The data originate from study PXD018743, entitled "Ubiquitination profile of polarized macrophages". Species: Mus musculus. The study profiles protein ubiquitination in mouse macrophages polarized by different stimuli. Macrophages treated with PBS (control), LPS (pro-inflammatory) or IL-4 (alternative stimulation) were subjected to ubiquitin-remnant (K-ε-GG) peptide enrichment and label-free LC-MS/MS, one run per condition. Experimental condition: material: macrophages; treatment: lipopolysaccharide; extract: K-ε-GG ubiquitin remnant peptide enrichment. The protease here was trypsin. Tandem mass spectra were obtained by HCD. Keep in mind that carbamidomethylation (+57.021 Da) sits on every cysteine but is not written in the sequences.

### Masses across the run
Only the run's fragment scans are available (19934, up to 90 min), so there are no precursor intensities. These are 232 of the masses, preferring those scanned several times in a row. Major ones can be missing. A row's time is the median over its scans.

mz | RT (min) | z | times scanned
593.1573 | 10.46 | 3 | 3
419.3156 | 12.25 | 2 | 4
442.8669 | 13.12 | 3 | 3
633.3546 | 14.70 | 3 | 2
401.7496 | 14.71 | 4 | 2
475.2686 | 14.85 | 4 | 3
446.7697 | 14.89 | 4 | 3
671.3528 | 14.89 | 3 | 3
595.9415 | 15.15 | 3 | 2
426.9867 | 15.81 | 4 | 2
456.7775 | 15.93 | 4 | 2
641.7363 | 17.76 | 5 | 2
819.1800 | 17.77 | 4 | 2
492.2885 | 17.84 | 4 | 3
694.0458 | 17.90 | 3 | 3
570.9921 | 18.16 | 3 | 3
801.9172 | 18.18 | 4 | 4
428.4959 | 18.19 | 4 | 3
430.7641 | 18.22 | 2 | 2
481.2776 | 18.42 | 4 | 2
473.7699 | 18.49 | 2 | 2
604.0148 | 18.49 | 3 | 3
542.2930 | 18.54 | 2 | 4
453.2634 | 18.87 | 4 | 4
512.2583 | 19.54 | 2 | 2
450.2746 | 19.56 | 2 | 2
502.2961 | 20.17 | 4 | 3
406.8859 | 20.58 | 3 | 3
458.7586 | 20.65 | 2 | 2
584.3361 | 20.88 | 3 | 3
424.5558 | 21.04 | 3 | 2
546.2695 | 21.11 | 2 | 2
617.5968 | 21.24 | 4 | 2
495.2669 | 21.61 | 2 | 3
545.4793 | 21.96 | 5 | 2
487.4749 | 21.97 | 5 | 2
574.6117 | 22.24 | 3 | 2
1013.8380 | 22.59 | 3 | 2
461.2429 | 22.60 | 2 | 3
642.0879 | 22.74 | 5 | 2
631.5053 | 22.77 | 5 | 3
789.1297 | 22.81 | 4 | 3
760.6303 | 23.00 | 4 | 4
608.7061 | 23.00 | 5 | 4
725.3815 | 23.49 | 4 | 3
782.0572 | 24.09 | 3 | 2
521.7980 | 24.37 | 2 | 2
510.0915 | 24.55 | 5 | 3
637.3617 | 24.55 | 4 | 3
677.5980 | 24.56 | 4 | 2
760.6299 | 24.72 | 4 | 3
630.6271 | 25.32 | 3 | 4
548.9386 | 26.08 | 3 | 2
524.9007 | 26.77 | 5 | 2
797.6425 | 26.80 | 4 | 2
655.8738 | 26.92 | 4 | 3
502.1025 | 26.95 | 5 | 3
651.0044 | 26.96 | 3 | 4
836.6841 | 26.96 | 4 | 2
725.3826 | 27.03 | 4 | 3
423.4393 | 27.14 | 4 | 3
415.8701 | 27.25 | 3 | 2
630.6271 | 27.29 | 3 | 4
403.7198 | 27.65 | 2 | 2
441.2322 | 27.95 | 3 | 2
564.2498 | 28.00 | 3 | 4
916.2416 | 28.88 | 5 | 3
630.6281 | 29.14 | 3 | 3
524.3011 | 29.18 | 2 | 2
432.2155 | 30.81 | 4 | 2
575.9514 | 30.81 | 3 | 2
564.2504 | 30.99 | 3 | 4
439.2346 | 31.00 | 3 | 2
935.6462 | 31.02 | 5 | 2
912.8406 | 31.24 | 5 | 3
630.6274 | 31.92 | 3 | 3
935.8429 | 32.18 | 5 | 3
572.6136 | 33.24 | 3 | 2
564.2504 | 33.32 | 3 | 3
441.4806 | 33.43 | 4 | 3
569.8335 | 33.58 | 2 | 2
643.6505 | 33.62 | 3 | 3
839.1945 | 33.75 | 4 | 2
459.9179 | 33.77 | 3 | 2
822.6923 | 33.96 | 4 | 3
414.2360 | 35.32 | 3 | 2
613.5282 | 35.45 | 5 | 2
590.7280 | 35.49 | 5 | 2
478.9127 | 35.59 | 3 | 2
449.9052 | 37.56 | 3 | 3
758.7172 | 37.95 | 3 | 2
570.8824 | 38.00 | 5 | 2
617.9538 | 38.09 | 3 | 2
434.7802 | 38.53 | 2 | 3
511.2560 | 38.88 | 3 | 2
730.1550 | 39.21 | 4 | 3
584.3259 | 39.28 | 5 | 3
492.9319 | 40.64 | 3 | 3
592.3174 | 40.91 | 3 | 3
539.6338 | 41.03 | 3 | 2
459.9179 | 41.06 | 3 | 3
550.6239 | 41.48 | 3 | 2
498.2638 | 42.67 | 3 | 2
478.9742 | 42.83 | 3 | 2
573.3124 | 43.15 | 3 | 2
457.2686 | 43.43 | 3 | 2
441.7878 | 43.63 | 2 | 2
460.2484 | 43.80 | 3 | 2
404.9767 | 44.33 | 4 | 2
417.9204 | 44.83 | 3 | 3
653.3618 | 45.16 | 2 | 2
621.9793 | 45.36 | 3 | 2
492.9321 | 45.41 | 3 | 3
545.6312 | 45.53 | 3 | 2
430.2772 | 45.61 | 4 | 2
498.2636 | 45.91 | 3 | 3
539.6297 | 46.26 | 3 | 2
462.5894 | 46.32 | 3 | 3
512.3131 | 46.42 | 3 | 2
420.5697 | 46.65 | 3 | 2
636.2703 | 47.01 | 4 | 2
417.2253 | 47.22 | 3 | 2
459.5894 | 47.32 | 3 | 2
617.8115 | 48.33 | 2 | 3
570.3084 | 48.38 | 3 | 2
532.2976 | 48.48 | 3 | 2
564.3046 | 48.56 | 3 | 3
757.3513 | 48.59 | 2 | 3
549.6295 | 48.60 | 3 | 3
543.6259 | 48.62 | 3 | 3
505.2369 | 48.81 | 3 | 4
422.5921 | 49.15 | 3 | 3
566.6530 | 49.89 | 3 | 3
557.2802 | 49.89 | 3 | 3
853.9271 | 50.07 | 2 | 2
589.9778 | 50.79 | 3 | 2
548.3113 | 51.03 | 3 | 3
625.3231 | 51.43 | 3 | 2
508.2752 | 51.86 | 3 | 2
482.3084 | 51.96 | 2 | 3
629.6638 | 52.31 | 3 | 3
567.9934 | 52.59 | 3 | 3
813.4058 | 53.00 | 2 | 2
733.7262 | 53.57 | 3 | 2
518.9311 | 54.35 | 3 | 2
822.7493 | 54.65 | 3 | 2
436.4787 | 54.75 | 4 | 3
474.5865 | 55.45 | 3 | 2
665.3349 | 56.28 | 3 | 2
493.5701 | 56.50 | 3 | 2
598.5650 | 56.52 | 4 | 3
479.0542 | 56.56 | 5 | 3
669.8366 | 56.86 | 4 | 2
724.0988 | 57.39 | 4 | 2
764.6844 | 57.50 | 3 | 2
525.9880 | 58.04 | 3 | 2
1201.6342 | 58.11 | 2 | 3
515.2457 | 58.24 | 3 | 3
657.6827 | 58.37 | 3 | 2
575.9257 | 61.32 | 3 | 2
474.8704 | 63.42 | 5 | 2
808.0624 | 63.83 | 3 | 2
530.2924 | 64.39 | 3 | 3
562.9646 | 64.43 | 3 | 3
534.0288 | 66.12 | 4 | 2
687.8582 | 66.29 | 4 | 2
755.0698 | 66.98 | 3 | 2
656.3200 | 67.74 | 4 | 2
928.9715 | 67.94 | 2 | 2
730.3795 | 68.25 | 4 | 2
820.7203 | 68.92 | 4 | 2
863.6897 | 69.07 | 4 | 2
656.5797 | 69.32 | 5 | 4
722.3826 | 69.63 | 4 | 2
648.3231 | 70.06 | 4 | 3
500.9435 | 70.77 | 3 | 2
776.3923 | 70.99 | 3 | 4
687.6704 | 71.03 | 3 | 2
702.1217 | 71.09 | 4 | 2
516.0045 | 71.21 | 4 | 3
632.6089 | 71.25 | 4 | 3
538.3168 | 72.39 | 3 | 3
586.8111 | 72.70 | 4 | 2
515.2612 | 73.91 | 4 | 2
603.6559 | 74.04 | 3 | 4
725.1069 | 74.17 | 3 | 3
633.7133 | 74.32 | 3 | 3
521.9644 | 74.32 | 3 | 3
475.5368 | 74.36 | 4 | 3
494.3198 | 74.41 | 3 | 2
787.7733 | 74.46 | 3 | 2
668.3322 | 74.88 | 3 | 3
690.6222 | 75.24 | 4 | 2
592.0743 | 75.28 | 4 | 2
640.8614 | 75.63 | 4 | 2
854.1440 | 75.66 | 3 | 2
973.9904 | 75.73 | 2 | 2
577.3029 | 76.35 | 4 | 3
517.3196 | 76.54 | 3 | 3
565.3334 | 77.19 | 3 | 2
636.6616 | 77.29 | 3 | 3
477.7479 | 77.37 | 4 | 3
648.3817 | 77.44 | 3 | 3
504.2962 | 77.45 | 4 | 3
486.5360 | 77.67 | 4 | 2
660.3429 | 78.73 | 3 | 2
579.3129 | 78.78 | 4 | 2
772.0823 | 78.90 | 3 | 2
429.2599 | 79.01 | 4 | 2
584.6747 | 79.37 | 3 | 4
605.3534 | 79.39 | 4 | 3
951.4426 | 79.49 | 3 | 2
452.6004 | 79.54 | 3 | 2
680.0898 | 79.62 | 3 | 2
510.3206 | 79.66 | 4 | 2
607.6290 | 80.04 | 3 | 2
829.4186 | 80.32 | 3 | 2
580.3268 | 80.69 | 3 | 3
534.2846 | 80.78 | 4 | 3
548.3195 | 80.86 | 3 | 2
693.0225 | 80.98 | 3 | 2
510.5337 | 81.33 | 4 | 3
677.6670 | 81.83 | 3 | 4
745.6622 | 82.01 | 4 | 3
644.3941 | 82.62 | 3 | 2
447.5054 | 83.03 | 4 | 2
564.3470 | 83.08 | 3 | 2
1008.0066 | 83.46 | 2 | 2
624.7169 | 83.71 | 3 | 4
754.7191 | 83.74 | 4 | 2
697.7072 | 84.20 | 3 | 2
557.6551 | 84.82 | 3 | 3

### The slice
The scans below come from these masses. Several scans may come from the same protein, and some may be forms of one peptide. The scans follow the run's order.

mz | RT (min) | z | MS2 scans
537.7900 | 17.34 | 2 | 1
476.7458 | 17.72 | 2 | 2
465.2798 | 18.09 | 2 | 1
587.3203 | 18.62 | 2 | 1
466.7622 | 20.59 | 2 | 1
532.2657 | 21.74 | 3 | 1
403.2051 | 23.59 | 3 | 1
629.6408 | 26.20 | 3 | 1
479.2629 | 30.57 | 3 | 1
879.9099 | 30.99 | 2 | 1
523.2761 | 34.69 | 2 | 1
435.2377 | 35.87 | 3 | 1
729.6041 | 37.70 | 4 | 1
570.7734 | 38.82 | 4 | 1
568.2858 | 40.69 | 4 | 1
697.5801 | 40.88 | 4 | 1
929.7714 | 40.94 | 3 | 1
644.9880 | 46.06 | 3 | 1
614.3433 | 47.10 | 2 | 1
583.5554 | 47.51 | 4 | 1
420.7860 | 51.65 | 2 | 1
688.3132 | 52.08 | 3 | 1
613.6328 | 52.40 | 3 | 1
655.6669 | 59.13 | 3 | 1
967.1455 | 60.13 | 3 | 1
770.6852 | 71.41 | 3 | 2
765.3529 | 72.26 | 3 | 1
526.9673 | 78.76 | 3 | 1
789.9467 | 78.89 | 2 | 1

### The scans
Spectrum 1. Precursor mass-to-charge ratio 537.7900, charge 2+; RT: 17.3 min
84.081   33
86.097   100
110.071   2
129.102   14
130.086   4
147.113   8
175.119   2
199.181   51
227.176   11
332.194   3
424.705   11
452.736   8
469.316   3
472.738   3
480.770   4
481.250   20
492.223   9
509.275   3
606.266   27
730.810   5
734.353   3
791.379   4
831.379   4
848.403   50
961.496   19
ID: ILK(gg)NCGQK - very strong
Fragment ions:
84.081   33 immonium K-NH3
86.097   100 immonium L/I
110.071   2 none
129.102   14 y1-H2O
130.086   4 y1-NH3
147.113   8 y1
175.119   2 none
199.181   51 a2
227.176   11 b2
332.194   3 y3
424.705   11 y6^2
452.736   8 none
469.316   3 b3
472.738   3 y7-NH3^2
480.770   4 none
481.250   20 y7^2
492.223   9 y4
509.275   3 none
606.266   27 y5
730.810   5 none
734.353   3 none
791.379   4 none
831.379   4 y6-NH3
848.403   50 y6
961.496   19 y7

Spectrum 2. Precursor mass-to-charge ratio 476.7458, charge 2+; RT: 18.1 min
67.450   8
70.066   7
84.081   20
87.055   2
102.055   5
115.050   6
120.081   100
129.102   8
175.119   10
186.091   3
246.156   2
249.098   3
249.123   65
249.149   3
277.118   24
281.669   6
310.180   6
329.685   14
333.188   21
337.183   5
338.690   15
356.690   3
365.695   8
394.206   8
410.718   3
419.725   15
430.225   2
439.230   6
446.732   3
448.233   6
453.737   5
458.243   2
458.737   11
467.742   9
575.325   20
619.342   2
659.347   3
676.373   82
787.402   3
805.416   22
ID: FETK(gg)SAR - very strong
Fragment ions:
67.450   8 none
70.066   7 none
84.081   20 none
87.055   2 none
102.055   5 immonium E
115.050   6 none
120.081   100 immonium F
129.102   8 none
175.119   10 y1
186.091   3 none
246.156   2 y2
249.098   3 none
249.123   65 a2
249.149   3 none
277.118   24 b2
281.669   6 none
310.180   6 none
329.685   14 y5-H2O^2
333.188   21 y3
337.183   5 none
338.690   15 y5^2
356.690   3 none
365.695   8 none
394.206   8 y6-H2O^2
410.718   3 none
419.725   15 none
430.225   2 none
439.230   6 none
446.732   3 none
448.233   6 none
453.737   5 none
458.243   2 none
458.737   11 none
467.742   9 parent-H2O^2
575.325   20 y4
619.342   2 none
659.347   3 y5-NH3
676.373   82 y5
787.402   3 y6-H2O
805.416   22 y6

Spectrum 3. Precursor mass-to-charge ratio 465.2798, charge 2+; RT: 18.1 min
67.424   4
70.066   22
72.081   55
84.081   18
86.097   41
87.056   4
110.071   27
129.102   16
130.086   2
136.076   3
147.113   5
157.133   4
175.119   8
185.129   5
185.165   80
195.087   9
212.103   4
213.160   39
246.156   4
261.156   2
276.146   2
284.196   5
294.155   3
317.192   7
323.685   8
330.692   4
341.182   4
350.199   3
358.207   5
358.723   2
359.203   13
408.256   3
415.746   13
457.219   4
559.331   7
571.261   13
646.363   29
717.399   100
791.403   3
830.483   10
ID: VLASK(gg)AAR - very strong
Fragment ions:
67.424   4 none
70.066   22 none
72.081   55 immonium V
84.081   18 none
86.097   41 immonium L/I
87.056   4 none
110.071   27 none
129.102   16 none
130.086   2 none
136.076   3 none
147.113   5 none
157.133   4 internal LA-CO
175.119   8 y1
185.129   5 internal LA
185.165   80 a2
195.087   9 none
212.103   4 none
213.160   39 b2
246.156   4 y2
261.156   2 none
276.146   2 none
284.196   5 b3
294.155   3 none
317.192   7 y3
323.685   8 y5^2
330.692   4 none
341.182   4 none
350.199   3 y6-H2O^2
358.207   5 none
358.723   2 none
359.203   13 y6^2
408.256   3 none
415.746   13 y7^2
457.219   4 none
559.331   7 y4
571.261   13 none
646.363   29 y5
717.399   100 y6
791.403   3 none
830.483   10 y7

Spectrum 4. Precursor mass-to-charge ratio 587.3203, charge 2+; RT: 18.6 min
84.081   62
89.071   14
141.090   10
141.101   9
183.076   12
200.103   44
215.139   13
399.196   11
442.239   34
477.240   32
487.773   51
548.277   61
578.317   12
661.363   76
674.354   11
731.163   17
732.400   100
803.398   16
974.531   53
ID: AQK(gg)ALASTGGR - very strong
Fragment ions:
84.081   62 none
89.071   14 none
141.090   10 none
141.101   9 none
183.076   12 b2-NH3
200.103   44 b2
215.139   13 none
399.196   11 none
442.239   34 b3
477.240   32 y5
487.773   51 y9^2
548.277   61 y6
578.317   12 parent-H2O^2
661.363   76 y7
674.354   11 none
731.163   17 none
732.400   100 y8
803.398   16 none
974.531   53 y9

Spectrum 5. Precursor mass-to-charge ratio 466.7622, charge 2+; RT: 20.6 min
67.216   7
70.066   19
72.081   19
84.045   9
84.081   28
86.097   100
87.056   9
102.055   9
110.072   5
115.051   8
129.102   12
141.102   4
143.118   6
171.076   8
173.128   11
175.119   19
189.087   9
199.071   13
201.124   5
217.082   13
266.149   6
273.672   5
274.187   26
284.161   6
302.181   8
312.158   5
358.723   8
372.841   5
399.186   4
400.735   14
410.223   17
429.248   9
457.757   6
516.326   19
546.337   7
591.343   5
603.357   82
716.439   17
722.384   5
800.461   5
ID: ESISK(gg)VR - very strong
Fragment ions:
67.216   7 none
70.066   19 none
72.081   19 immonium V
84.045   9 immonium E-H2O
84.081   28 none
86.097   100 immonium L/I
87.056   9 none
102.055   9 a1
110.072   5 none
115.051   8 none
129.102   12 none
141.102   4 none
143.118   6 none
171.076   8 none
173.128   11 internal SI-CO
175.119   19 y1
189.087   9 a2
199.071   13 b2-H2O
201.124   5 internal SI
217.082   13 b2
266.149   6 none
273.672   5 none
274.187   26 y2
284.161   6 none
302.181   8 y4^2
312.158   5 b3-H2O
358.723   8 y5^2
372.841   5 none
399.186   4 b4-H2O
400.735   14 none
410.223   17 none
429.248   9 internal SK(gg)V
457.757   6 parent-H2O^2
516.326   19 y3
546.337   7 none
591.343   5 none
603.357   82 y4
716.439   17 y5
722.384   5 none
800.461   5 none

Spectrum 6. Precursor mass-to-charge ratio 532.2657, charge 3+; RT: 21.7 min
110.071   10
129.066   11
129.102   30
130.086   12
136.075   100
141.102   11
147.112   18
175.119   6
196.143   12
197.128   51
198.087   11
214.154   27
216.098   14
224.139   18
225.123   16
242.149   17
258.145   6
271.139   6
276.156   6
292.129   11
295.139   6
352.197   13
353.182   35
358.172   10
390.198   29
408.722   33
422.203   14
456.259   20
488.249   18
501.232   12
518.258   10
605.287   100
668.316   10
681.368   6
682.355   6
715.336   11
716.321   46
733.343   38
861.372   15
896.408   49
ID: QLQSK(gg)YQSQNEK - very strong
Fragment ions:
110.071   10 none
129.066   11 none
129.102   30 y1-H2O
130.086   12 y1-NH3
136.075   100 immonium Y
141.102   11 none
147.112   18 y1
175.119   6 none
196.143   12 none
197.128   51 none
198.087   11 internal QS-H2O
214.154   27 a2
216.098   14 internal QS
224.139   18 b2-H2O
225.123   16 b2-NH3
242.149   17 b2
258.145   6 y2-H2O
271.139   6 none
276.156   6 y2
292.129   11 internal YQ
295.139   6 none
352.197   13 b3-H2O
353.182   35 b3-NH3
358.172   10 y6-H2O^2
390.198   29 y3
408.722   33 none
422.203   14 none
456.259   20 none
488.249   18 none
501.232   12 y4-NH3
518.258   10 y4
605.287   100 y5
668.316   10 y10-H2O^2
681.368   6 b5-H2O
682.355   6 b5-NH3
715.336   11 y6-H2O
716.321   46 y6-NH3
733.343   38 y6
861.372   15 none
896.408   49 y7

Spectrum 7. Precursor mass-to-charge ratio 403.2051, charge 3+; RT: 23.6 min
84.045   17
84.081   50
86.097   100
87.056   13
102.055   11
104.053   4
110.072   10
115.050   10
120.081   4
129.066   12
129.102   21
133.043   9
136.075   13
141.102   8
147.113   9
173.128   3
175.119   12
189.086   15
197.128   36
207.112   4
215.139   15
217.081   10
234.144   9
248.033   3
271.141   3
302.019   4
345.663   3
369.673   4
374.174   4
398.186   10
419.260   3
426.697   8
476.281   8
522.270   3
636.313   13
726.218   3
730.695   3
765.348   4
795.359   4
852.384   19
ID: EIISECK(gg)SK - very strong
Fragment ions:
84.045   17 immonium E-H2O
84.081   50 immonium K-NH3
86.097   100 immonium L/I
87.056   13 none
102.055   11 a1
104.053   4 none
110.072   10 none
115.050   10 none
120.081   4 none
129.066   12 none
129.102   21 y1-H2O
133.043   9 immonium C(cam)
136.075   13 none
141.102   8 none
147.113   9 y1
173.128   3 none
175.119   12 none
189.086   15 internal SE-CO
197.128   36 none
207.112   4 none
215.139   15 a2
217.081   10 internal SE
234.144   9 y2
248.033   3 none
271.141   3 none
302.019   4 none
345.663   3 none
369.673   4 none
374.174   4 y5-H2O^2
398.186   10 none
419.260   3 none
426.697   8 y6^2
476.281   8 y3
522.270   3 none
636.313   13 y4
726.218   3 none
730.695   3 none
765.348   4 y5
795.359   4 none
852.384   19 y6

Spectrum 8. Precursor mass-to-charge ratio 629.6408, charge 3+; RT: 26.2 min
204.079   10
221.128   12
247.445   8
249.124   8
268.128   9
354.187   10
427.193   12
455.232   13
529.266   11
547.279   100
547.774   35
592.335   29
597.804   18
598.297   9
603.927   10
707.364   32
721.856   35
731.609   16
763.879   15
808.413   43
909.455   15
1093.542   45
ID: DSK(gg)TFTPSTTDTSTRK - strong
Fragment ions:
204.079   10 none
221.128   12 internal TF-CO
247.445   8 none
249.124   8 internal TF
268.128   9 none
354.187   10 y6^2
427.193   12 b3-H2O
455.232   13 y8^2
529.266   11 none
547.279   100 y10^2
547.774   35 none
592.335   29 y5
597.804   18 y11^2
598.297   9 none
603.927   10 none
707.364   32 y6
721.856   35 y13^2
731.609   16 none
763.879   15 none
808.413   43 y7
909.455   15 y8
1093.542   45 y10

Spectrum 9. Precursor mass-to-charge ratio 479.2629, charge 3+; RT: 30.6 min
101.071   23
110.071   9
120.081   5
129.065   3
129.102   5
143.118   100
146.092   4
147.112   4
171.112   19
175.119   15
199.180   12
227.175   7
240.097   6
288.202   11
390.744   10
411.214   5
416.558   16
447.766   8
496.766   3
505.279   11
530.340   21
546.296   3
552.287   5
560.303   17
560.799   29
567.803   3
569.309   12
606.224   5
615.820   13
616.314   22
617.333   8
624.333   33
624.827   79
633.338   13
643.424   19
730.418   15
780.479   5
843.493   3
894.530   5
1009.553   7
ID: GLQQDNHLK(gg)IR - very strong
Fragment ions:
101.071   23 immonium Q
110.071   9 immonium H
120.081   5 none
129.065   3 none
129.102   5 none
143.118   100 a2
146.092   4 none
147.112   4 none
171.112   19 b2
175.119   15 y1
199.180   12 none
227.175   7 none
240.097   6 none
288.202   11 y2
390.744   10 y5^2
411.214   5 none
416.558   16 none
447.766   8 y6^2
496.766   3 y7-NH3^2
505.279   11 y7^2
530.340   21 y3
546.296   3 none
552.287   5 none
560.303   17 y8-H2O^2
560.799   29 y8-NH3^2
567.803   3 none
569.309   12 y8^2
606.224   5 none
615.820   13 none
616.314   22 none
617.333   8 none
624.333   33 y9-H2O^2
624.827   79 y9-NH3^2
633.338   13 y9^2
643.424   19 y4
730.418   15 none
780.479   5 y5
843.493   3 none
894.530   5 y6
1009.553   7 y7

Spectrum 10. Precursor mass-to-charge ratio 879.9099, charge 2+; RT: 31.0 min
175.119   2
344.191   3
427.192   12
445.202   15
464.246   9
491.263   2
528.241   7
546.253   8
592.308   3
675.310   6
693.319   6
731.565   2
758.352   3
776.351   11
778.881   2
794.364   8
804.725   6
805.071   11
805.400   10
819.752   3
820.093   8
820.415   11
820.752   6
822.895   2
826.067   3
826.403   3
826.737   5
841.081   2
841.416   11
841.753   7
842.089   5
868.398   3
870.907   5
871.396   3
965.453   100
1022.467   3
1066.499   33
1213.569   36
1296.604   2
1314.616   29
ID: DSK(gg)TFTPSTTDTSTR - very strong
Fragment ions:
175.119   2 y1
344.191   3 internal K(gg)T
427.192   12 b3-H2O
445.202   15 b3
464.246   9 y4
491.263   2 internal K(gg)TF
528.241   7 b4-H2O
546.253   8 b4
592.308   3 internal K(gg)TFT
675.310   6 b5-H2O
693.319   6 b5
731.565   2 none
758.352   3 none
776.351   11 b6-H2O
778.881   2 y13^2
794.364   8 b6
804.725   6 none
805.071   11 none
805.400   10 none
819.752   3 none
820.093   8 none
820.415   11 none
820.752   6 none
822.895   2 none
826.067   3 none
826.403   3 none
826.737   5 none
841.081   2 none
841.416   11 none
841.753   7 none
842.089   5 none
868.398   3 y8
870.907   5 parent-H2O^2
871.396   3 parent-NH3^2
965.453   100 y9
1022.467   3 none
1066.499   33 y10
1213.569   36 y11
1296.604   2 y12-H2O
1314.616   29 y12

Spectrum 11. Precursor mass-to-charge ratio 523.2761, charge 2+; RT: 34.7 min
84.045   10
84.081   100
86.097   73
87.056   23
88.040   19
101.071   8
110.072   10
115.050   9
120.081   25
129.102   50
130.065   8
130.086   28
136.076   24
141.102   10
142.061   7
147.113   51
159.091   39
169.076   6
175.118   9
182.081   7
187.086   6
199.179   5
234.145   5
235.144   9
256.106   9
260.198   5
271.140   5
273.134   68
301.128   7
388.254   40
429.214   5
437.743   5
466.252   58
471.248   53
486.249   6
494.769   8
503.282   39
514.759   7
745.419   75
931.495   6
ID: NWK(gg)DAGLK - very strong
Fragment ions:
84.045   10 none
84.081   100 immonium K-NH3
86.097   73 immonium L/I
87.056   23 a1
88.040   19 immonium D
101.071   8 none
110.072   10 none
115.050   9 none
120.081   25 none
129.102   50 y1-H2O
130.065   8 none
130.086   28 y1-NH3
136.076   24 none
141.102   10 none
142.061   7 none
147.113   51 y1
159.091   39 immonium W
169.076   6 none
175.118   9 none
182.081   7 none
187.086   6 none
199.179   5 none
234.145   5 none
235.144   9 none
256.106   9 none
260.198   5 y2
271.140   5 none
273.134   68 a2
301.128   7 b2
388.254   40 y4
429.214   5 none
437.743   5 none
466.252   58 y7^2
471.248   53 none
486.249   6 y5-NH3
494.769   8 none
503.282   39 y5
514.759   7 parent-NH3^2
745.419   75 y6
931.495   6 y7

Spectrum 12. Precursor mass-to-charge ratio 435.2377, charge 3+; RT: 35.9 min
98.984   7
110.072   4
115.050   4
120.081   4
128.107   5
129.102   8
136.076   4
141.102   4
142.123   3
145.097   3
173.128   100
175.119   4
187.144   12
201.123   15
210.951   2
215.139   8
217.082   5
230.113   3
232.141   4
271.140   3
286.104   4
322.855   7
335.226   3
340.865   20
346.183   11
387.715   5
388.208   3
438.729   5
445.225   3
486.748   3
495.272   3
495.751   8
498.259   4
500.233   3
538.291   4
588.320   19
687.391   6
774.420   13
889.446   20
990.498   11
ID: SIITDSVK(gg)NGR - very strong
Fragment ions:
98.984   7 none
110.072   4 none
115.050   4 none
120.081   4 none
128.107   5 none
129.102   8 none
136.076   4 none
141.102   4 none
142.123   3 none
145.097   3 none
173.128   100 a2
175.119   4 y1
187.144   12 internal IT-CO
201.123   15 b2
210.951   2 none
215.139   8 internal IT
217.082   5 internal TD
230.113   3 none
232.141   4 y2
271.140   3 none
286.104   4 none
322.855   7 none
335.226   3 none
340.865   20 none
346.183   11 y3
387.715   5 y6^2
388.208   3 none
438.729   5 none
445.225   3 y7^2
486.748   3 y8-H2O^2
495.272   3 none
495.751   8 y8^2
498.259   4 none
500.233   3 none
538.291   4 none
588.320   19 y4
687.391   6 y5
774.420   13 y6
889.446   20 y7
990.498   11 y8

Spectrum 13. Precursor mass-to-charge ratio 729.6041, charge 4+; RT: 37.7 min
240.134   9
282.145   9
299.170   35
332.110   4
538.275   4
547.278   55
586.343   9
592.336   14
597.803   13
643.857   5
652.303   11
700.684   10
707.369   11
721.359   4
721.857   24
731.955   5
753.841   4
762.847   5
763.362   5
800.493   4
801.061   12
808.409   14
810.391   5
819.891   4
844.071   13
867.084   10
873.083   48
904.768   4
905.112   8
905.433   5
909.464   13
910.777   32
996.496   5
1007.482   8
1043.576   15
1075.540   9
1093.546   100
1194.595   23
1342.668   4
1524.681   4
Relative to scan 8, this peptide measures about 1028.49 Da heavier. Recurring here: that scan's y5, y6, y7, y8, y10, y10^2, y11^2 and y13^2.
ID: NALSEDSVGRDSK(gg)TFTPSTTDTSTRK - very strong
Fragment ions:
240.134   9 none
282.145   9 b3-NH3
299.170   35 b3
332.110   4 internal SED
538.275   4 y10-H2O^2
547.278   55 y10^2
586.343   9 none
592.336   14 y5
597.803   13 y11^2
643.857   5 none
652.303   11 none
700.684   10 y18^3
707.369   11 y6
721.359   4 none
721.857   24 y13^2
731.955   5 none
753.841   4 none
762.847   5 none
763.362   5 none
800.493   4 none
801.061   12 y21^3
808.409   14 y7
810.391   5 none
819.891   4 none
844.071   13 y22^3
867.084   10 none
873.083   48 y23^3
904.768   4 none
905.112   8 none
905.433   5 none
909.464   13 y8
910.777   32 y24^3
996.496   5 y9
1007.482   8 none
1043.576   15 none
1075.540   9 y10-H2O
1093.546   100 y10
1194.595   23 y11
1342.668   4 none
1524.681   4 none

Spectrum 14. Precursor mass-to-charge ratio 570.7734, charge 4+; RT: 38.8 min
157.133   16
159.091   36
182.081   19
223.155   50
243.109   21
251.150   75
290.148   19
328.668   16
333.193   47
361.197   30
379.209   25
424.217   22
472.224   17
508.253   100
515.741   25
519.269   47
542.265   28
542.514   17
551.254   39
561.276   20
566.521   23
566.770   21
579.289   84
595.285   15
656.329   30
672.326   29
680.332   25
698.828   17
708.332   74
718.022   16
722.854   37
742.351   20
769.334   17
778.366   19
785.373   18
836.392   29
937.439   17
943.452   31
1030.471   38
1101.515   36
ID: HLQEAEQTK(gg)ASGTEHWWK - very strong
Fragment ions:
157.133   16 none
159.091   36 immonium W
182.081   19 none
223.155   50 a2
243.109   21 none
251.150   75 b2
290.148   19 b5^2
328.668   16 y4^2
333.193   47 y2
361.197   30 b3-H2O
379.209   25 b3
424.217   22 none
472.224   17 y7^2
508.253   100 b4
515.741   25 y8^2
519.269   47 y3
542.265   28 b14^3
542.514   17 none
551.254   39 y9^2
561.276   20 b5-H2O
566.521   23 parent-NH3^4
566.770   21 parent-NH3^4 13C
579.289   84 b5
595.285   15 none
656.329   30 y4
672.326   29 y10^2
680.332   25 a6
698.828   17 none
708.332   74 b6
718.022   16 none
722.854   37 y11^2
742.351   20 none
769.334   17 none
778.366   19 y12-NH3^2
785.373   18 y5
836.392   29 b7
937.439   17 b8
943.452   31 y7
1030.471   38 y8
1101.515   36 y9

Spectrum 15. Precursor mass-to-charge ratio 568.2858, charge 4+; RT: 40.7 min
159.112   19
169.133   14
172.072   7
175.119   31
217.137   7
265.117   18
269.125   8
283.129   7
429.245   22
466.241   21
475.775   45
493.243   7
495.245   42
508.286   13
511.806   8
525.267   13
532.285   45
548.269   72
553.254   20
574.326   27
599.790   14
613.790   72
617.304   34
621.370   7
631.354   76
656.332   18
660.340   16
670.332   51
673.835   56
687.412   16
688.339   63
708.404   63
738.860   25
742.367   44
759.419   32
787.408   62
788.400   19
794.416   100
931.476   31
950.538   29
ID: ERPAYAVHGNMLHYVK(gg)DR - very strong
Fragment ions:
159.112   19 none
169.133   14 none
172.072   7 internal GN
175.119   31 y1
217.137   7 none
265.117   18 none
269.125   8 b2-NH3
283.129   7 none
429.245   22 none
466.241   21 y6^2
475.775   45 none
493.243   7 none
495.245   42 y11^3
508.286   13 none
511.806   8 none
525.267   13 none
532.285   45 y3
548.269   72 b10^2
553.254   20 none
574.326   27 none
599.790   14 none
613.790   72 b11^2
617.304   34 b5
621.370   7 none
631.354   76 y4
656.332   18 none
660.340   16 none
670.332   51 b12^2
673.835   56 y10^2
687.412   16 none
688.339   63 b6
708.404   63 none
738.860   25 b13^2
742.367   44 y11^2
759.419   32 a7
787.408   62 b7
788.400   19 none
794.416   100 y5
931.476   31 y6
950.538   29 none

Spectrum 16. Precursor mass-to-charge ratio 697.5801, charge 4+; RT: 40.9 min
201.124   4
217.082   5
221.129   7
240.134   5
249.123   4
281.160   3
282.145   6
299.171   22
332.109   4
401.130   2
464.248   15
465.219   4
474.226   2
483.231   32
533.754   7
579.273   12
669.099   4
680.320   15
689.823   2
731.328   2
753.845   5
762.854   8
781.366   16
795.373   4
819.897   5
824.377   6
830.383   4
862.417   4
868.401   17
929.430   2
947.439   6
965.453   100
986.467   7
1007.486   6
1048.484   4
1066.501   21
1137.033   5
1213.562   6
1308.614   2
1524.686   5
Relative to scan 13, the neutral mass is about 128.10 Da lighter. Shared peaks include that scan's b3. Shifted by that mass: that scan's y5 to 464.248 (y4 here), y6 to 579.273 (y5 here), y7 to 680.320 (y6 here), y8 to 781.366 (y7 here), y9 to 868.401 (y8 here).
ID: NALSEDSVGRDSK(gg)TFTPSTTDTSTR - strong
Fragment ions:
201.124   4 internal LS
217.082   5 internal SE
221.129   7 internal TF-CO
240.134   5 none
249.123   4 internal TF
281.160   3 b3-H2O
282.145   6 b3-NH3
299.171   22 b3
332.109   4 internal SED
401.130   2 none
464.248   15 y4
465.219   4 none
474.226   2 y9-H2O^2
483.231   32 y9^2
533.754   7 y10^2
579.273   12 y5
669.099   4 none
680.320   15 y6
689.823   2 none
731.328   2 none
753.845   5 none
762.854   8 none
781.366   16 y7
795.373   4 none
819.897   5 none
824.377   6 none
830.383   4 y22^3
862.417   4 none
868.401   17 y8
929.430   2 none
947.439   6 y9-H2O
965.453   100 y9
986.467   7 y17^2
1007.486   6 none
1048.484   4 y10-H2O
1066.501   21 y10
1137.033   5 y20^2
1213.562   6 y11
1308.614   2 none
1524.686   5 none

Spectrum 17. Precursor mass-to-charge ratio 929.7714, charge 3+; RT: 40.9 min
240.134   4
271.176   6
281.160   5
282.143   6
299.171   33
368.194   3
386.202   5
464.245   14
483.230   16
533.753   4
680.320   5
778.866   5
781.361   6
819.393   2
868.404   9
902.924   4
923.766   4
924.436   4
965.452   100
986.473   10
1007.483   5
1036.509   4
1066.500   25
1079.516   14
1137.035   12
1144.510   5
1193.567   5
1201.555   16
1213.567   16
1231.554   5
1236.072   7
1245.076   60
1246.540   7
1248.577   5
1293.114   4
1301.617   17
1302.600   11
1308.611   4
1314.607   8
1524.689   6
The same neutral mass as scan 16, in a different charge state and at about the same time. Recurring here: that scan's y8, y9, y9^2, y10, y10^2, y11, y17^2 and y20^2.
ID: NALSEDSVGRDSK(gg)TFTPSTTDTSTR - very strong
Fragment ions:
240.134   4 none
271.176   6 a3
281.160   5 b3-H2O
282.143   6 b3-NH3
299.171   33 b3
368.194   3 b4-H2O
386.202   5 b4
464.245   14 y4
483.230   16 y9^2
533.753   4 y10^2
680.320   5 y6
778.866   5 none
781.361   6 y7
819.393   2 none
868.404   9 y8
902.924   4 b16-H2O^2
923.766   4 parent-H2O^3
924.436   4 none
965.452   100 y9
986.473   10 y17^2
1007.483   5 none
1036.509   4 none
1066.500   25 y10
1079.516   14 y19^2
1137.035   12 y20^2
1144.510   5 none
1193.567   5 none
1201.555   16 y21^2
1213.567   16 y11
1231.554   5 b12
1236.072   7 y22-H2O^2
1245.076   60 y22^2
1246.540   7 none
1248.577   5 none
1293.114   4 none
1301.617   17 y23^2
1302.600   11 none
1308.611   4 none
1314.607   8 y12
1524.689   6 none

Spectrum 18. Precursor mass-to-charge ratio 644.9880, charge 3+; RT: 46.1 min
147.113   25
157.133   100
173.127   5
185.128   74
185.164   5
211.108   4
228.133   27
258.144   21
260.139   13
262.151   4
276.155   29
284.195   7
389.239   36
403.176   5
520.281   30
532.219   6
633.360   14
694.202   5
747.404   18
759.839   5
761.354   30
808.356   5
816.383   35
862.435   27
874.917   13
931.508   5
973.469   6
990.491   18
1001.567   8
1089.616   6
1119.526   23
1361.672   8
ID: ALVQCK(gg)EQDNLMLEK - very strong
Fragment ions:
147.113   25 y1
157.133   100 a2
173.127   5 none
185.128   74 b2
185.164   5 none
211.108   4 none
228.133   27 internal VQ
258.144   21 y2-H2O
260.139   13 none
262.151   4 none
276.155   29 y2
284.195   7 b3
389.239   36 y3
403.176   5 internal CK(gg)
520.281   30 y4
532.219   6 internal CK(gg)E
633.360   14 y5
694.202   5 none
747.404   18 y6
759.839   5 none
761.354   30 y11^2
808.356   5 none
816.383   35 y12-H2O^2
862.435   27 y7
874.917   13 y13^2
931.508   5 none
973.469   6 y8-NH3
990.491   18 y8
1001.567   8 none
1089.616   6 none
1119.526   23 y9
1361.672   8 y10

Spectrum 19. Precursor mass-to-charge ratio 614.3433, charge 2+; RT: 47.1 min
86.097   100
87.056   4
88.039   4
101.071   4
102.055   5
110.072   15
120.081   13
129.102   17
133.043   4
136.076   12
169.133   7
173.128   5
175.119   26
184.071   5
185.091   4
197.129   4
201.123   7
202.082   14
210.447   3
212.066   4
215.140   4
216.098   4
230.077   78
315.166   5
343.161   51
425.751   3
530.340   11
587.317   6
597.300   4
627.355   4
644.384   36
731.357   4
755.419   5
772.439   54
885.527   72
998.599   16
ID: NDILQNLK(gg)R - very strong
Fragment ions:
86.097   100 immonium L/I
87.056   4 a1
88.039   4 immonium D
101.071   4 immonium Q
102.055   5 none
110.072   15 none
120.081   13 none
129.102   17 none
133.043   4 none
136.076   12 none
169.133   7 none
173.128   5 none
175.119   26 y1
184.071   5 none
185.091   4 none
197.129   4 none
201.123   7 none
202.082   14 a2
210.447   3 none
212.066   4 b2-H2O
215.140   4 none
216.098   4 none
230.077   78 b2
315.166   5 a3
343.161   51 b3
425.751   3 none
530.340   11 y3
587.317   6 none
597.300   4 none
627.355   4 y4-NH3
644.384   36 y4
731.357   4 none
755.419   5 y5-NH3
772.439   54 y5
885.527   72 y6
998.599   16 none

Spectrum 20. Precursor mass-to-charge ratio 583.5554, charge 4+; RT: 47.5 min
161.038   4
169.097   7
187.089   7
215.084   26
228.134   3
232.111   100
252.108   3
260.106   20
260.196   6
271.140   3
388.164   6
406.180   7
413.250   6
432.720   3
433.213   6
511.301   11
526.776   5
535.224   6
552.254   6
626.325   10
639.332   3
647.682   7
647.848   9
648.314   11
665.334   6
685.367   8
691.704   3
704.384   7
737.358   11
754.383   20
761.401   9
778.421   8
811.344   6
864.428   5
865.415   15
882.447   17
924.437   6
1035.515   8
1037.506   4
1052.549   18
ID: CVQTAHNILK(gg)GLQQDNHLK - very strong
Fragment ions:
161.038   4 none
169.097   7 none
187.089   7 none
215.084   26 none
228.134   3 internal VQ
232.111   100 a2
252.108   3 internal HN
260.106   20 b2
260.196   6 y2
271.140   3 none
388.164   6 b3
406.180   7 b7^2
413.250   6 internal LK(gg)G
432.720   3 y7-H2O^2
433.213   6 y7-NH3^2
511.301   11 y4
526.776   5 y9^2
535.224   6 none
552.254   6 none
626.325   10 y5
639.332   3 y10-NH3^2
647.682   7 none
647.848   9 y10^2
648.314   11 none
665.334   6 none
685.367   8 none
691.704   3 none
704.384   7 y11^2
737.358   11 y6-NH3
754.383   20 y6
761.401   9 none
778.421   8 none
811.344   6 b7
864.428   5 y7-H2O
865.415   15 y7-NH3
882.447   17 y7
924.437   6 b8
1035.515   8 y9-NH3
1037.506   4 b9
1052.549   18 y9

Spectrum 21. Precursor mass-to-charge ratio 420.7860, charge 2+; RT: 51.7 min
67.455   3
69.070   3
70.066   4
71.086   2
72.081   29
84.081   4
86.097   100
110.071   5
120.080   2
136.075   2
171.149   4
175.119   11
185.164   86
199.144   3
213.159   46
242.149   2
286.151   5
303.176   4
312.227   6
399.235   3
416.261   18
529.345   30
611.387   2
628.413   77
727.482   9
ID: LVVLLQR - strong; alternatively IVVLLQR - very weak
I/L variants: identical fragment masses.
Fragment ions (top candidate):
67.455   3 none
69.070   3 none
70.066   4 none
71.086   2 none
72.081   29 immonium V
84.081   4 none
86.097   100 immonium L/I
110.071   5 none
120.080   2 none
136.075   2 none
171.149   4 internal VV-CO
175.119   11 y1
185.164   86 a2
199.144   3 internal VV
213.159   46 b2
242.149   2 internal LQ
286.151   5 y2-NH3
303.176   4 y2
312.227   6 b3
399.235   3 y3-NH3
416.261   18 y3
529.345   30 y4
611.387   2 y5-NH3
628.413   77 y5
727.482   9 y6

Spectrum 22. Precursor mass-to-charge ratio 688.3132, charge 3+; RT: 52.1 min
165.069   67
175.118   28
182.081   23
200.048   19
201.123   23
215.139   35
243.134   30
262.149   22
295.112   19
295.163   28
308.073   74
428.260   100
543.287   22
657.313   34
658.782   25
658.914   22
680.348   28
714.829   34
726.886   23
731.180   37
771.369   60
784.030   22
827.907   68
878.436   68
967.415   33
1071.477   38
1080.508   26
ID: M(ox)CTLIDK(gg)FDEHDGPVR - very strong
Fragment ions:
165.069   67 none
175.118   28 y1
182.081   23 none
200.048   19 none
201.123   23 none
215.139   35 internal TL
243.134   30 none
262.149   22 none
295.112   19 none
295.163   28 none
308.073   74 b2
428.260   100 y4
543.287   22 y5
657.313   34 y10^2
658.782   25 none
658.914   22 none
680.348   28 y6
714.829   34 y11^2
726.886   23 none
731.180   37 none
771.369   60 y12^2
784.030   22 none
827.907   68 y13^2
878.436   68 y14^2
967.415   33 none
1071.477   38 y9
1080.508   26 none

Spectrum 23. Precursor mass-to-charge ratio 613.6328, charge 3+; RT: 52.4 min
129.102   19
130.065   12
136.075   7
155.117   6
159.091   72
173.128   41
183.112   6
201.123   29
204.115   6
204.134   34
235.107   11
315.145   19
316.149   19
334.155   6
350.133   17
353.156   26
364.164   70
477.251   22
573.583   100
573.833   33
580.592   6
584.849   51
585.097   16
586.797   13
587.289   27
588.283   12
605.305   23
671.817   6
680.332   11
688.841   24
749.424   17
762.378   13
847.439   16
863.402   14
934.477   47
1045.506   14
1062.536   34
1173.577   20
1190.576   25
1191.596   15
ID: LSDFWQQSK(gg)QICGK - very strong
Fragment ions:
129.102   19 y1-H2O
130.065   12 none
136.075   7 none
155.117   6 none
159.091   72 immonium W
173.128   41 a2
183.112   6 b2-H2O
201.123   29 b2
204.115   6 none
204.134   34 y2
235.107   11 none
315.145   19 internal WQ
316.149   19 b3
334.155   6 internal FW
350.133   17 internal SDF
353.156   26 none
364.164   70 y3
477.251   22 y4
573.583   100 none
573.833   33 none
580.592   6 none
584.849   51 none
585.097   16 none
586.797   13 y9-H2O^2
587.289   27 y9-NH3^2
588.283   12 y5-NH3
605.305   23 y5
671.817   6 none
680.332   11 y10-NH3^2
688.841   24 y10^2
749.424   17 none
762.378   13 y11^2
847.439   16 y6
863.402   14 y13^2
934.477   47 y7
1045.506   14 y8-NH3
1062.536   34 y8
1173.577   20 y9-NH3
1190.576   25 y9
1191.596   15 none

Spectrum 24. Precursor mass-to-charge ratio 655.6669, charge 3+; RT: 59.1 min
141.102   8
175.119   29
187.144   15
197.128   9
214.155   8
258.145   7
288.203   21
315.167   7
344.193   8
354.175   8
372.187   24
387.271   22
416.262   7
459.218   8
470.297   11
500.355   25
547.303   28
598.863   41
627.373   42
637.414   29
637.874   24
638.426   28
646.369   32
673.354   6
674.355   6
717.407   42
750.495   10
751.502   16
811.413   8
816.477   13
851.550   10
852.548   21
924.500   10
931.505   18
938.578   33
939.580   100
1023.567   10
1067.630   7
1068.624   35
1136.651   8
ID: QLDFNSSK(gg)DVAVMQLR - very strong
Fragment ions:
141.102   8 none
175.119   29 y1
187.144   15 none
197.128   9 none
214.155   8 a2
258.145   7 none
288.203   21 y2
315.167   7 none
344.193   8 none
354.175   8 none
372.187   24 none
387.271   22 none
416.262   7 y3
459.218   8 none
470.297   11 none
500.355   25 none
547.303   28 y4
598.863   41 none
627.373   42 none
637.414   29 none
637.874   24 none
638.426   28 none
646.369   32 y5
673.354   6 none
674.355   6 y11^2
717.407   42 y6
750.495   10 none
751.502   16 none
811.413   8 none
816.477   13 y7
851.550   10 none
852.548   21 none
924.500   10 none
931.505   18 y8
938.578   33 none
939.580   100 none
1023.567   10 none
1067.630   7 none
1068.624   35 none
1136.651   8 none

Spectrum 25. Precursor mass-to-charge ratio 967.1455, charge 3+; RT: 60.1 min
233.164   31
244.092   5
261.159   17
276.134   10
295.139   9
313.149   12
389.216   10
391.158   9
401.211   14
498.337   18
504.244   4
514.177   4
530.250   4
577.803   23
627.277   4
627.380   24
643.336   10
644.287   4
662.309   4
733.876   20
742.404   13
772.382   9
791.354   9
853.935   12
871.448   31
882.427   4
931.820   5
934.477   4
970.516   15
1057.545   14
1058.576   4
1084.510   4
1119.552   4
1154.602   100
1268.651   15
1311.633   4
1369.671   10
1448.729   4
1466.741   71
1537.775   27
ID: IFQDSAELESK(gg)APTNPSVEDEPLLR - very strong
Fragment ions:
233.164   31 a2
244.092   5 internal QD
261.159   17 b2
276.134   10 internal FQ
295.139   9 internal PTN-H2O
313.149   12 internal PTN
389.216   10 b3
391.158   9 internal FQD
401.211   14 internal SK(gg)A
498.337   18 y4
504.244   4 b4
514.177   4 none
530.250   4 none
577.803   23 y10^2
627.277   4 none
627.380   24 y5
643.336   10 none
644.287   4 none
662.309   4 b6
733.876   20 y13^2
742.404   13 y6
772.382   9 none
791.354   9 b7
853.935   12 none
871.448   31 y7
882.427   4 none
931.820   5 none
934.477   4 none
970.516   15 y8
1057.545   14 y9
1058.576   4 none
1084.510   4 none
1119.552   4 y19^2
1154.602   100 y10
1268.651   15 y11
1311.633   4 y23-NH3^2
1369.671   10 none
1448.729   4 y13-H2O
1466.741   71 y13
1537.775   27 y14

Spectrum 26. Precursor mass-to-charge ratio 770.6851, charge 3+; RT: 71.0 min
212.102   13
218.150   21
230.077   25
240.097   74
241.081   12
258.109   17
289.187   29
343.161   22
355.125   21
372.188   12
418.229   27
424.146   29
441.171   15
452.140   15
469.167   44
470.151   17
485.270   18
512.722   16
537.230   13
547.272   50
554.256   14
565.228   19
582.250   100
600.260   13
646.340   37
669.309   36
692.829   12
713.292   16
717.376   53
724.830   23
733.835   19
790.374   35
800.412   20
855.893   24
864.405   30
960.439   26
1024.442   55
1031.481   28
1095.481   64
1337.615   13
ID: EQDNLMLEK(gg)ACM(ox)AVEEAAK - very strong
Fragment ions:
212.102   13 none
218.150   21 y2
230.077   25 internal DN
240.097   74 b2-H2O
241.081   12 b2-NH3
258.109   17 b2
289.187   29 y3
343.161   22 internal DNL
355.125   21 b3-H2O
372.188   12 internal EK(gg)
418.229   27 y4
424.146   29 none
441.171   15 none
452.140   15 none
469.167   44 b4-H2O
470.151   17 b4-NH3
485.270   18 internal LEK(gg)
512.722   16 y9^2
537.230   13 none
547.272   50 y5
554.256   14 none
565.228   19 none
582.250   100 b5-H2O
600.260   13 b5
646.340   37 y6
669.309   36 y11^2
692.829   12 none
713.292   16 b6-H2O
717.376   53 y7
724.830   23 y12-H2O^2
733.835   19 y12^2
790.374   35 y13^2
800.412   20 y8-CH4SO
855.893   24 y14^2
864.405   30 y8
960.439   26 y9-CH4SO
1024.442   55 y9
1031.481   28 y10-CH4SO
1095.481   64 y10
1337.615   13 y11

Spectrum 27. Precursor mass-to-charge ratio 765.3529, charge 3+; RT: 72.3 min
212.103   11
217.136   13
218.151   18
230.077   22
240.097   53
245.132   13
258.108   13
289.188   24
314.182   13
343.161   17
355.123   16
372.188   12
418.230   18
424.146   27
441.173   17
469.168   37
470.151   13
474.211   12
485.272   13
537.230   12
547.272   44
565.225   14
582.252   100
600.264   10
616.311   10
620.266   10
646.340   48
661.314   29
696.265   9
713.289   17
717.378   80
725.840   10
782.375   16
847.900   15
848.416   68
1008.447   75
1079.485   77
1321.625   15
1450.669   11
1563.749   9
Compared with scan 26, the neutral mass is about 16.00 Da lighter. Recurring here: scan 26's b2, b5, y2, y3, y4, y5, y6 and y7. Shifted by that mass, divided by the ion's charge: that scan's y8 to 848.416, y9 to 1008.447, y10 to 1079.485, y11 to 1321.625, y11^2 to 661.314.
ID: EQDNLMLEK(gg)ACMAVEEAAK - very strong
Fragment ions:
212.103   11 none
217.136   13 internal LM-CO
218.151   18 y2
230.077   22 internal DN
240.097   53 b2-H2O
245.132   13 internal LM
258.108   13 b2
289.188   24 y3
314.182   13 internal K(gg)A
343.161   17 internal DNL
355.123   16 b3-H2O
372.188   12 internal EK(gg)
418.230   18 y4
424.146   27 none
441.173   17 none
469.168   37 b4-H2O
470.151   13 b4-NH3
474.211   12 internal K(gg)AC
485.272   13 internal LEK(gg)
537.230   12 none
547.272   44 y5
565.225   14 none
582.252   100 b5-H2O
600.264   10 b5
616.311   10 internal MLEK(gg)
620.266   10 none
646.340   48 y6
661.314   29 y11^2
696.265   9 none
713.289   17 b6-H2O
717.378   80 y7
725.840   10 y12^2
782.375   16 y13^2
847.900   15 y14^2
848.416   68 y8
1008.447   75 y9
1079.485   77 y10
1321.625   15 y11
1450.669   11 y12
1563.749   9 y13

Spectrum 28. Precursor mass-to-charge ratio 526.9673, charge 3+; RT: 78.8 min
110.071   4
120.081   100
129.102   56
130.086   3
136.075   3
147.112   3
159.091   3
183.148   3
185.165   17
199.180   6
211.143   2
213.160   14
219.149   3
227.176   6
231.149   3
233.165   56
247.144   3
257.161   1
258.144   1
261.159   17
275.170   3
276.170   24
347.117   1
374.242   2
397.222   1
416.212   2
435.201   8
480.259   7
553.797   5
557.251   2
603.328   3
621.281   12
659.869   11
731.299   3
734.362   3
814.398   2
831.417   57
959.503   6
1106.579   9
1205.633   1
ID: FLLVFKPIWCQK - very strong
Fragment ions:
110.071   4 none
120.081   100 immonium F
129.102   56 y1-H2O
130.086   3 y1-NH3
136.075   3 none
147.112   3 y1
159.091   3 immonium W
183.148   3 internal PI-CO
185.165   17 internal LV-CO
199.180   6 internal LL-CO
211.143   2 internal PI
213.160   14 internal LV
219.149   3 internal VF-CO
227.176   6 internal LL
231.149   3 none
233.165   56 a2
247.144   3 internal VF
257.161   1 y2-H2O
258.144   1 y2-NH3
261.159   17 b2
275.170   3 y2
276.170   24 internal FK
347.117   1 internal WC
374.242   2 b3
397.222   1 internal PIW
416.212   2 y6^2
435.201   8 y3
480.259   7 y7^2
553.797   5 y8^2
557.251   2 internal PIWC
603.328   3 y9^2
621.281   12 y4
659.869   11 y10^2
731.299   3 none
734.362   3 y5
814.398   2 y6-NH3
831.417   57 y6
959.503   6 y7
1106.579   9 y8
1205.633   1 none

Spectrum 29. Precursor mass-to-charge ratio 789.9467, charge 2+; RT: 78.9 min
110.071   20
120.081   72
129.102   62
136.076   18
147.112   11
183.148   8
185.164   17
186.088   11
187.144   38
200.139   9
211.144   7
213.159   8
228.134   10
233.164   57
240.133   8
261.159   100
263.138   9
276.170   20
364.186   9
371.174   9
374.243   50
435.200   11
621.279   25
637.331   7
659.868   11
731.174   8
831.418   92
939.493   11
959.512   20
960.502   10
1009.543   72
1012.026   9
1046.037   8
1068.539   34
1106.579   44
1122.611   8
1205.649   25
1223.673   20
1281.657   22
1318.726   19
Same neutral mass as scan 28, in a different charge state and at about the same time. The peaks in common include scan 28's b3, y1, y3, y4, y6, y7, y8 and y10^2.
ID: FLLVFKPIWCQK - very strong
Fragment ions:
110.071   20 none
120.081   72 immonium F
129.102   62 y1-H2O
136.076   18 none
147.112   11 y1
183.148   8 internal PI-CO
185.164   17 internal LV-CO
186.088   11 none
187.144   38 none
200.139   9 none
211.144   7 internal PI
213.159   8 internal LV
228.134   10 none
233.164   57 a2
240.133   8 none
261.159   100 b2
263.138   9 none
276.170   20 internal FK
364.186   9 none
371.174   9 none
374.243   50 b3
435.200   11 y3
621.279   25 y4
637.331   7 none
659.868   11 y10^2
731.174   8 none
831.418   92 y6
939.493   11 none
959.512   20 y7
960.502   10 none
1009.543   72 none
1012.026   9 none
1046.037   8 none
1068.539   34 none
1106.579   44 y8
1122.611   8 none
1205.649   25 y9
1223.673   20 none
1281.657   22 none
1318.726   19 y10

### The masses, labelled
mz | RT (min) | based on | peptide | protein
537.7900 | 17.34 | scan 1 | ILK(gg)NCGQK | Copa
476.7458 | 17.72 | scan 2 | FETK(gg)SAR | Copa
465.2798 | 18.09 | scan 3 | VLASK(gg)AAR | Rrm2
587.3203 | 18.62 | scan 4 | AQK(gg)ALASTGGR | Ubash3b
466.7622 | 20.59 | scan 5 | ESISK(gg)VR | Ipo9
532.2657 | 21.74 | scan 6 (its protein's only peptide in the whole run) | QLQSK(gg)YQSQNEK | Tor1aip1 (rests on one peptide)
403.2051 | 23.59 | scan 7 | EIISECK(gg)SK | Ubash3b
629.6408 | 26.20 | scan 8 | DSK(gg)TFTPSTTDTSTRK | C5ar1
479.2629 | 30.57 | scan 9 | GLQQDNHLK(gg)IR | Ubash3b
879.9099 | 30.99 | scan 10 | DSK(gg)TFTPSTTDTSTR | C5ar1
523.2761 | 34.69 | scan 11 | NWK(gg)DAGLK | Copa
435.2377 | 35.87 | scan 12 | SIITDSVK(gg)NGR | Ipo9
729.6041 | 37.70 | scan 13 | NALSEDSVGRDSK(gg)TFTPSTTDTSTRK | C5ar1
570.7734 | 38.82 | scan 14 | HLQEAEQTK(gg)ASGTEHWWK | Ipo9
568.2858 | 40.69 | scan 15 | ERPAYAVHGNMLHYVK(gg)DR | Copa
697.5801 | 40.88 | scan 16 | NALSEDSVGRDSK(gg)TFTPSTTDTSTR | C5ar1
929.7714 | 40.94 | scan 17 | NALSEDSVGRDSK(gg)TFTPSTTDTSTR | C5ar1
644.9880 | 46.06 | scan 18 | ALVQCK(gg)EQDNLMLEK | Zswim8
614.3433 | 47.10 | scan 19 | NDILQNLK(gg)R | Zswim8
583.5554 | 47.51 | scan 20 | CVQTAHNILK(gg)GLQQDNHLK | Ubash3b
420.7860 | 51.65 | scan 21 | LVVLLQR | Arhgef11
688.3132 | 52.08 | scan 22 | M(ox)CTLIDK(gg)FDEHDGPVR | Copa
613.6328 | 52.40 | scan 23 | LSDFWQQSK(gg)QICGK | Ubash3b
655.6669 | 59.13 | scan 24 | QLDFNSSK(gg)DVAVMQLR | Copa
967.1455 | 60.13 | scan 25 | IFQDSAELESK(gg)APTNPSVEDEPLLR | Rrm2
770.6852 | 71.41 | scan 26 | EQDNLMLEK(gg)ACM(ox)AVEEAAK | Zswim8
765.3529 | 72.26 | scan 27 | EQDNLMLEK(gg)ACMAVEEAAK | Zswim8
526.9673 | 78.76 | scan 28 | FLLVFKPIWCQK | C5ar1
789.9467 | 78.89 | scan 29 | FLLVFKPIWCQK | C5ar1

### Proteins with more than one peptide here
- Scans 1, 2, 11, 15, 22 and 24: 6 peptides of Coatomer subunit alpha (Copa, Q8CIE6). These scans cover residues 5-11, 40-55, 322-339, 343-358, 748-755 and 986-993 of its 1224 residues.
- Scans 3 and 25: 2 peptides of Ribonucleoside-diphosphate reductase subunit M2 (Rrm2, P11157). These scans cover residues 42-49 and 51-75 of its 390 residues.
- Scans 4, 7, 9, 20 and 23: 5 peptides of Ubiquitin-associated and SH3 domain-containing protein B (Ubash3b, Q8BGG7). These scans cover residues 43-53, 93-106, 463-483 and 548-556 of its 638 residues.
- Scans 5, 12 and 14: 3 peptides of Importin-9 (Ipo9, Q91YE6). These scans cover residues 119-125, 428-445 and 459-469 of its 1041 residues.
- Scans 8, 10, 13, 16, 17, 28 and 29: 5 peptides of C5a anaphylatoxin chemotactic receptor 1 (C5ar1, P30993). These scans cover residues 135-146 and 322-347 of its 351 residues.
- Scans 18, 19, 26 and 27: 3 peptides of Zinc finger SWIM domain-containing protein 8 (Zswim8, Q3UHH1). These scans cover residues 1383-1407 and 1804-1812 of its 1832 residues.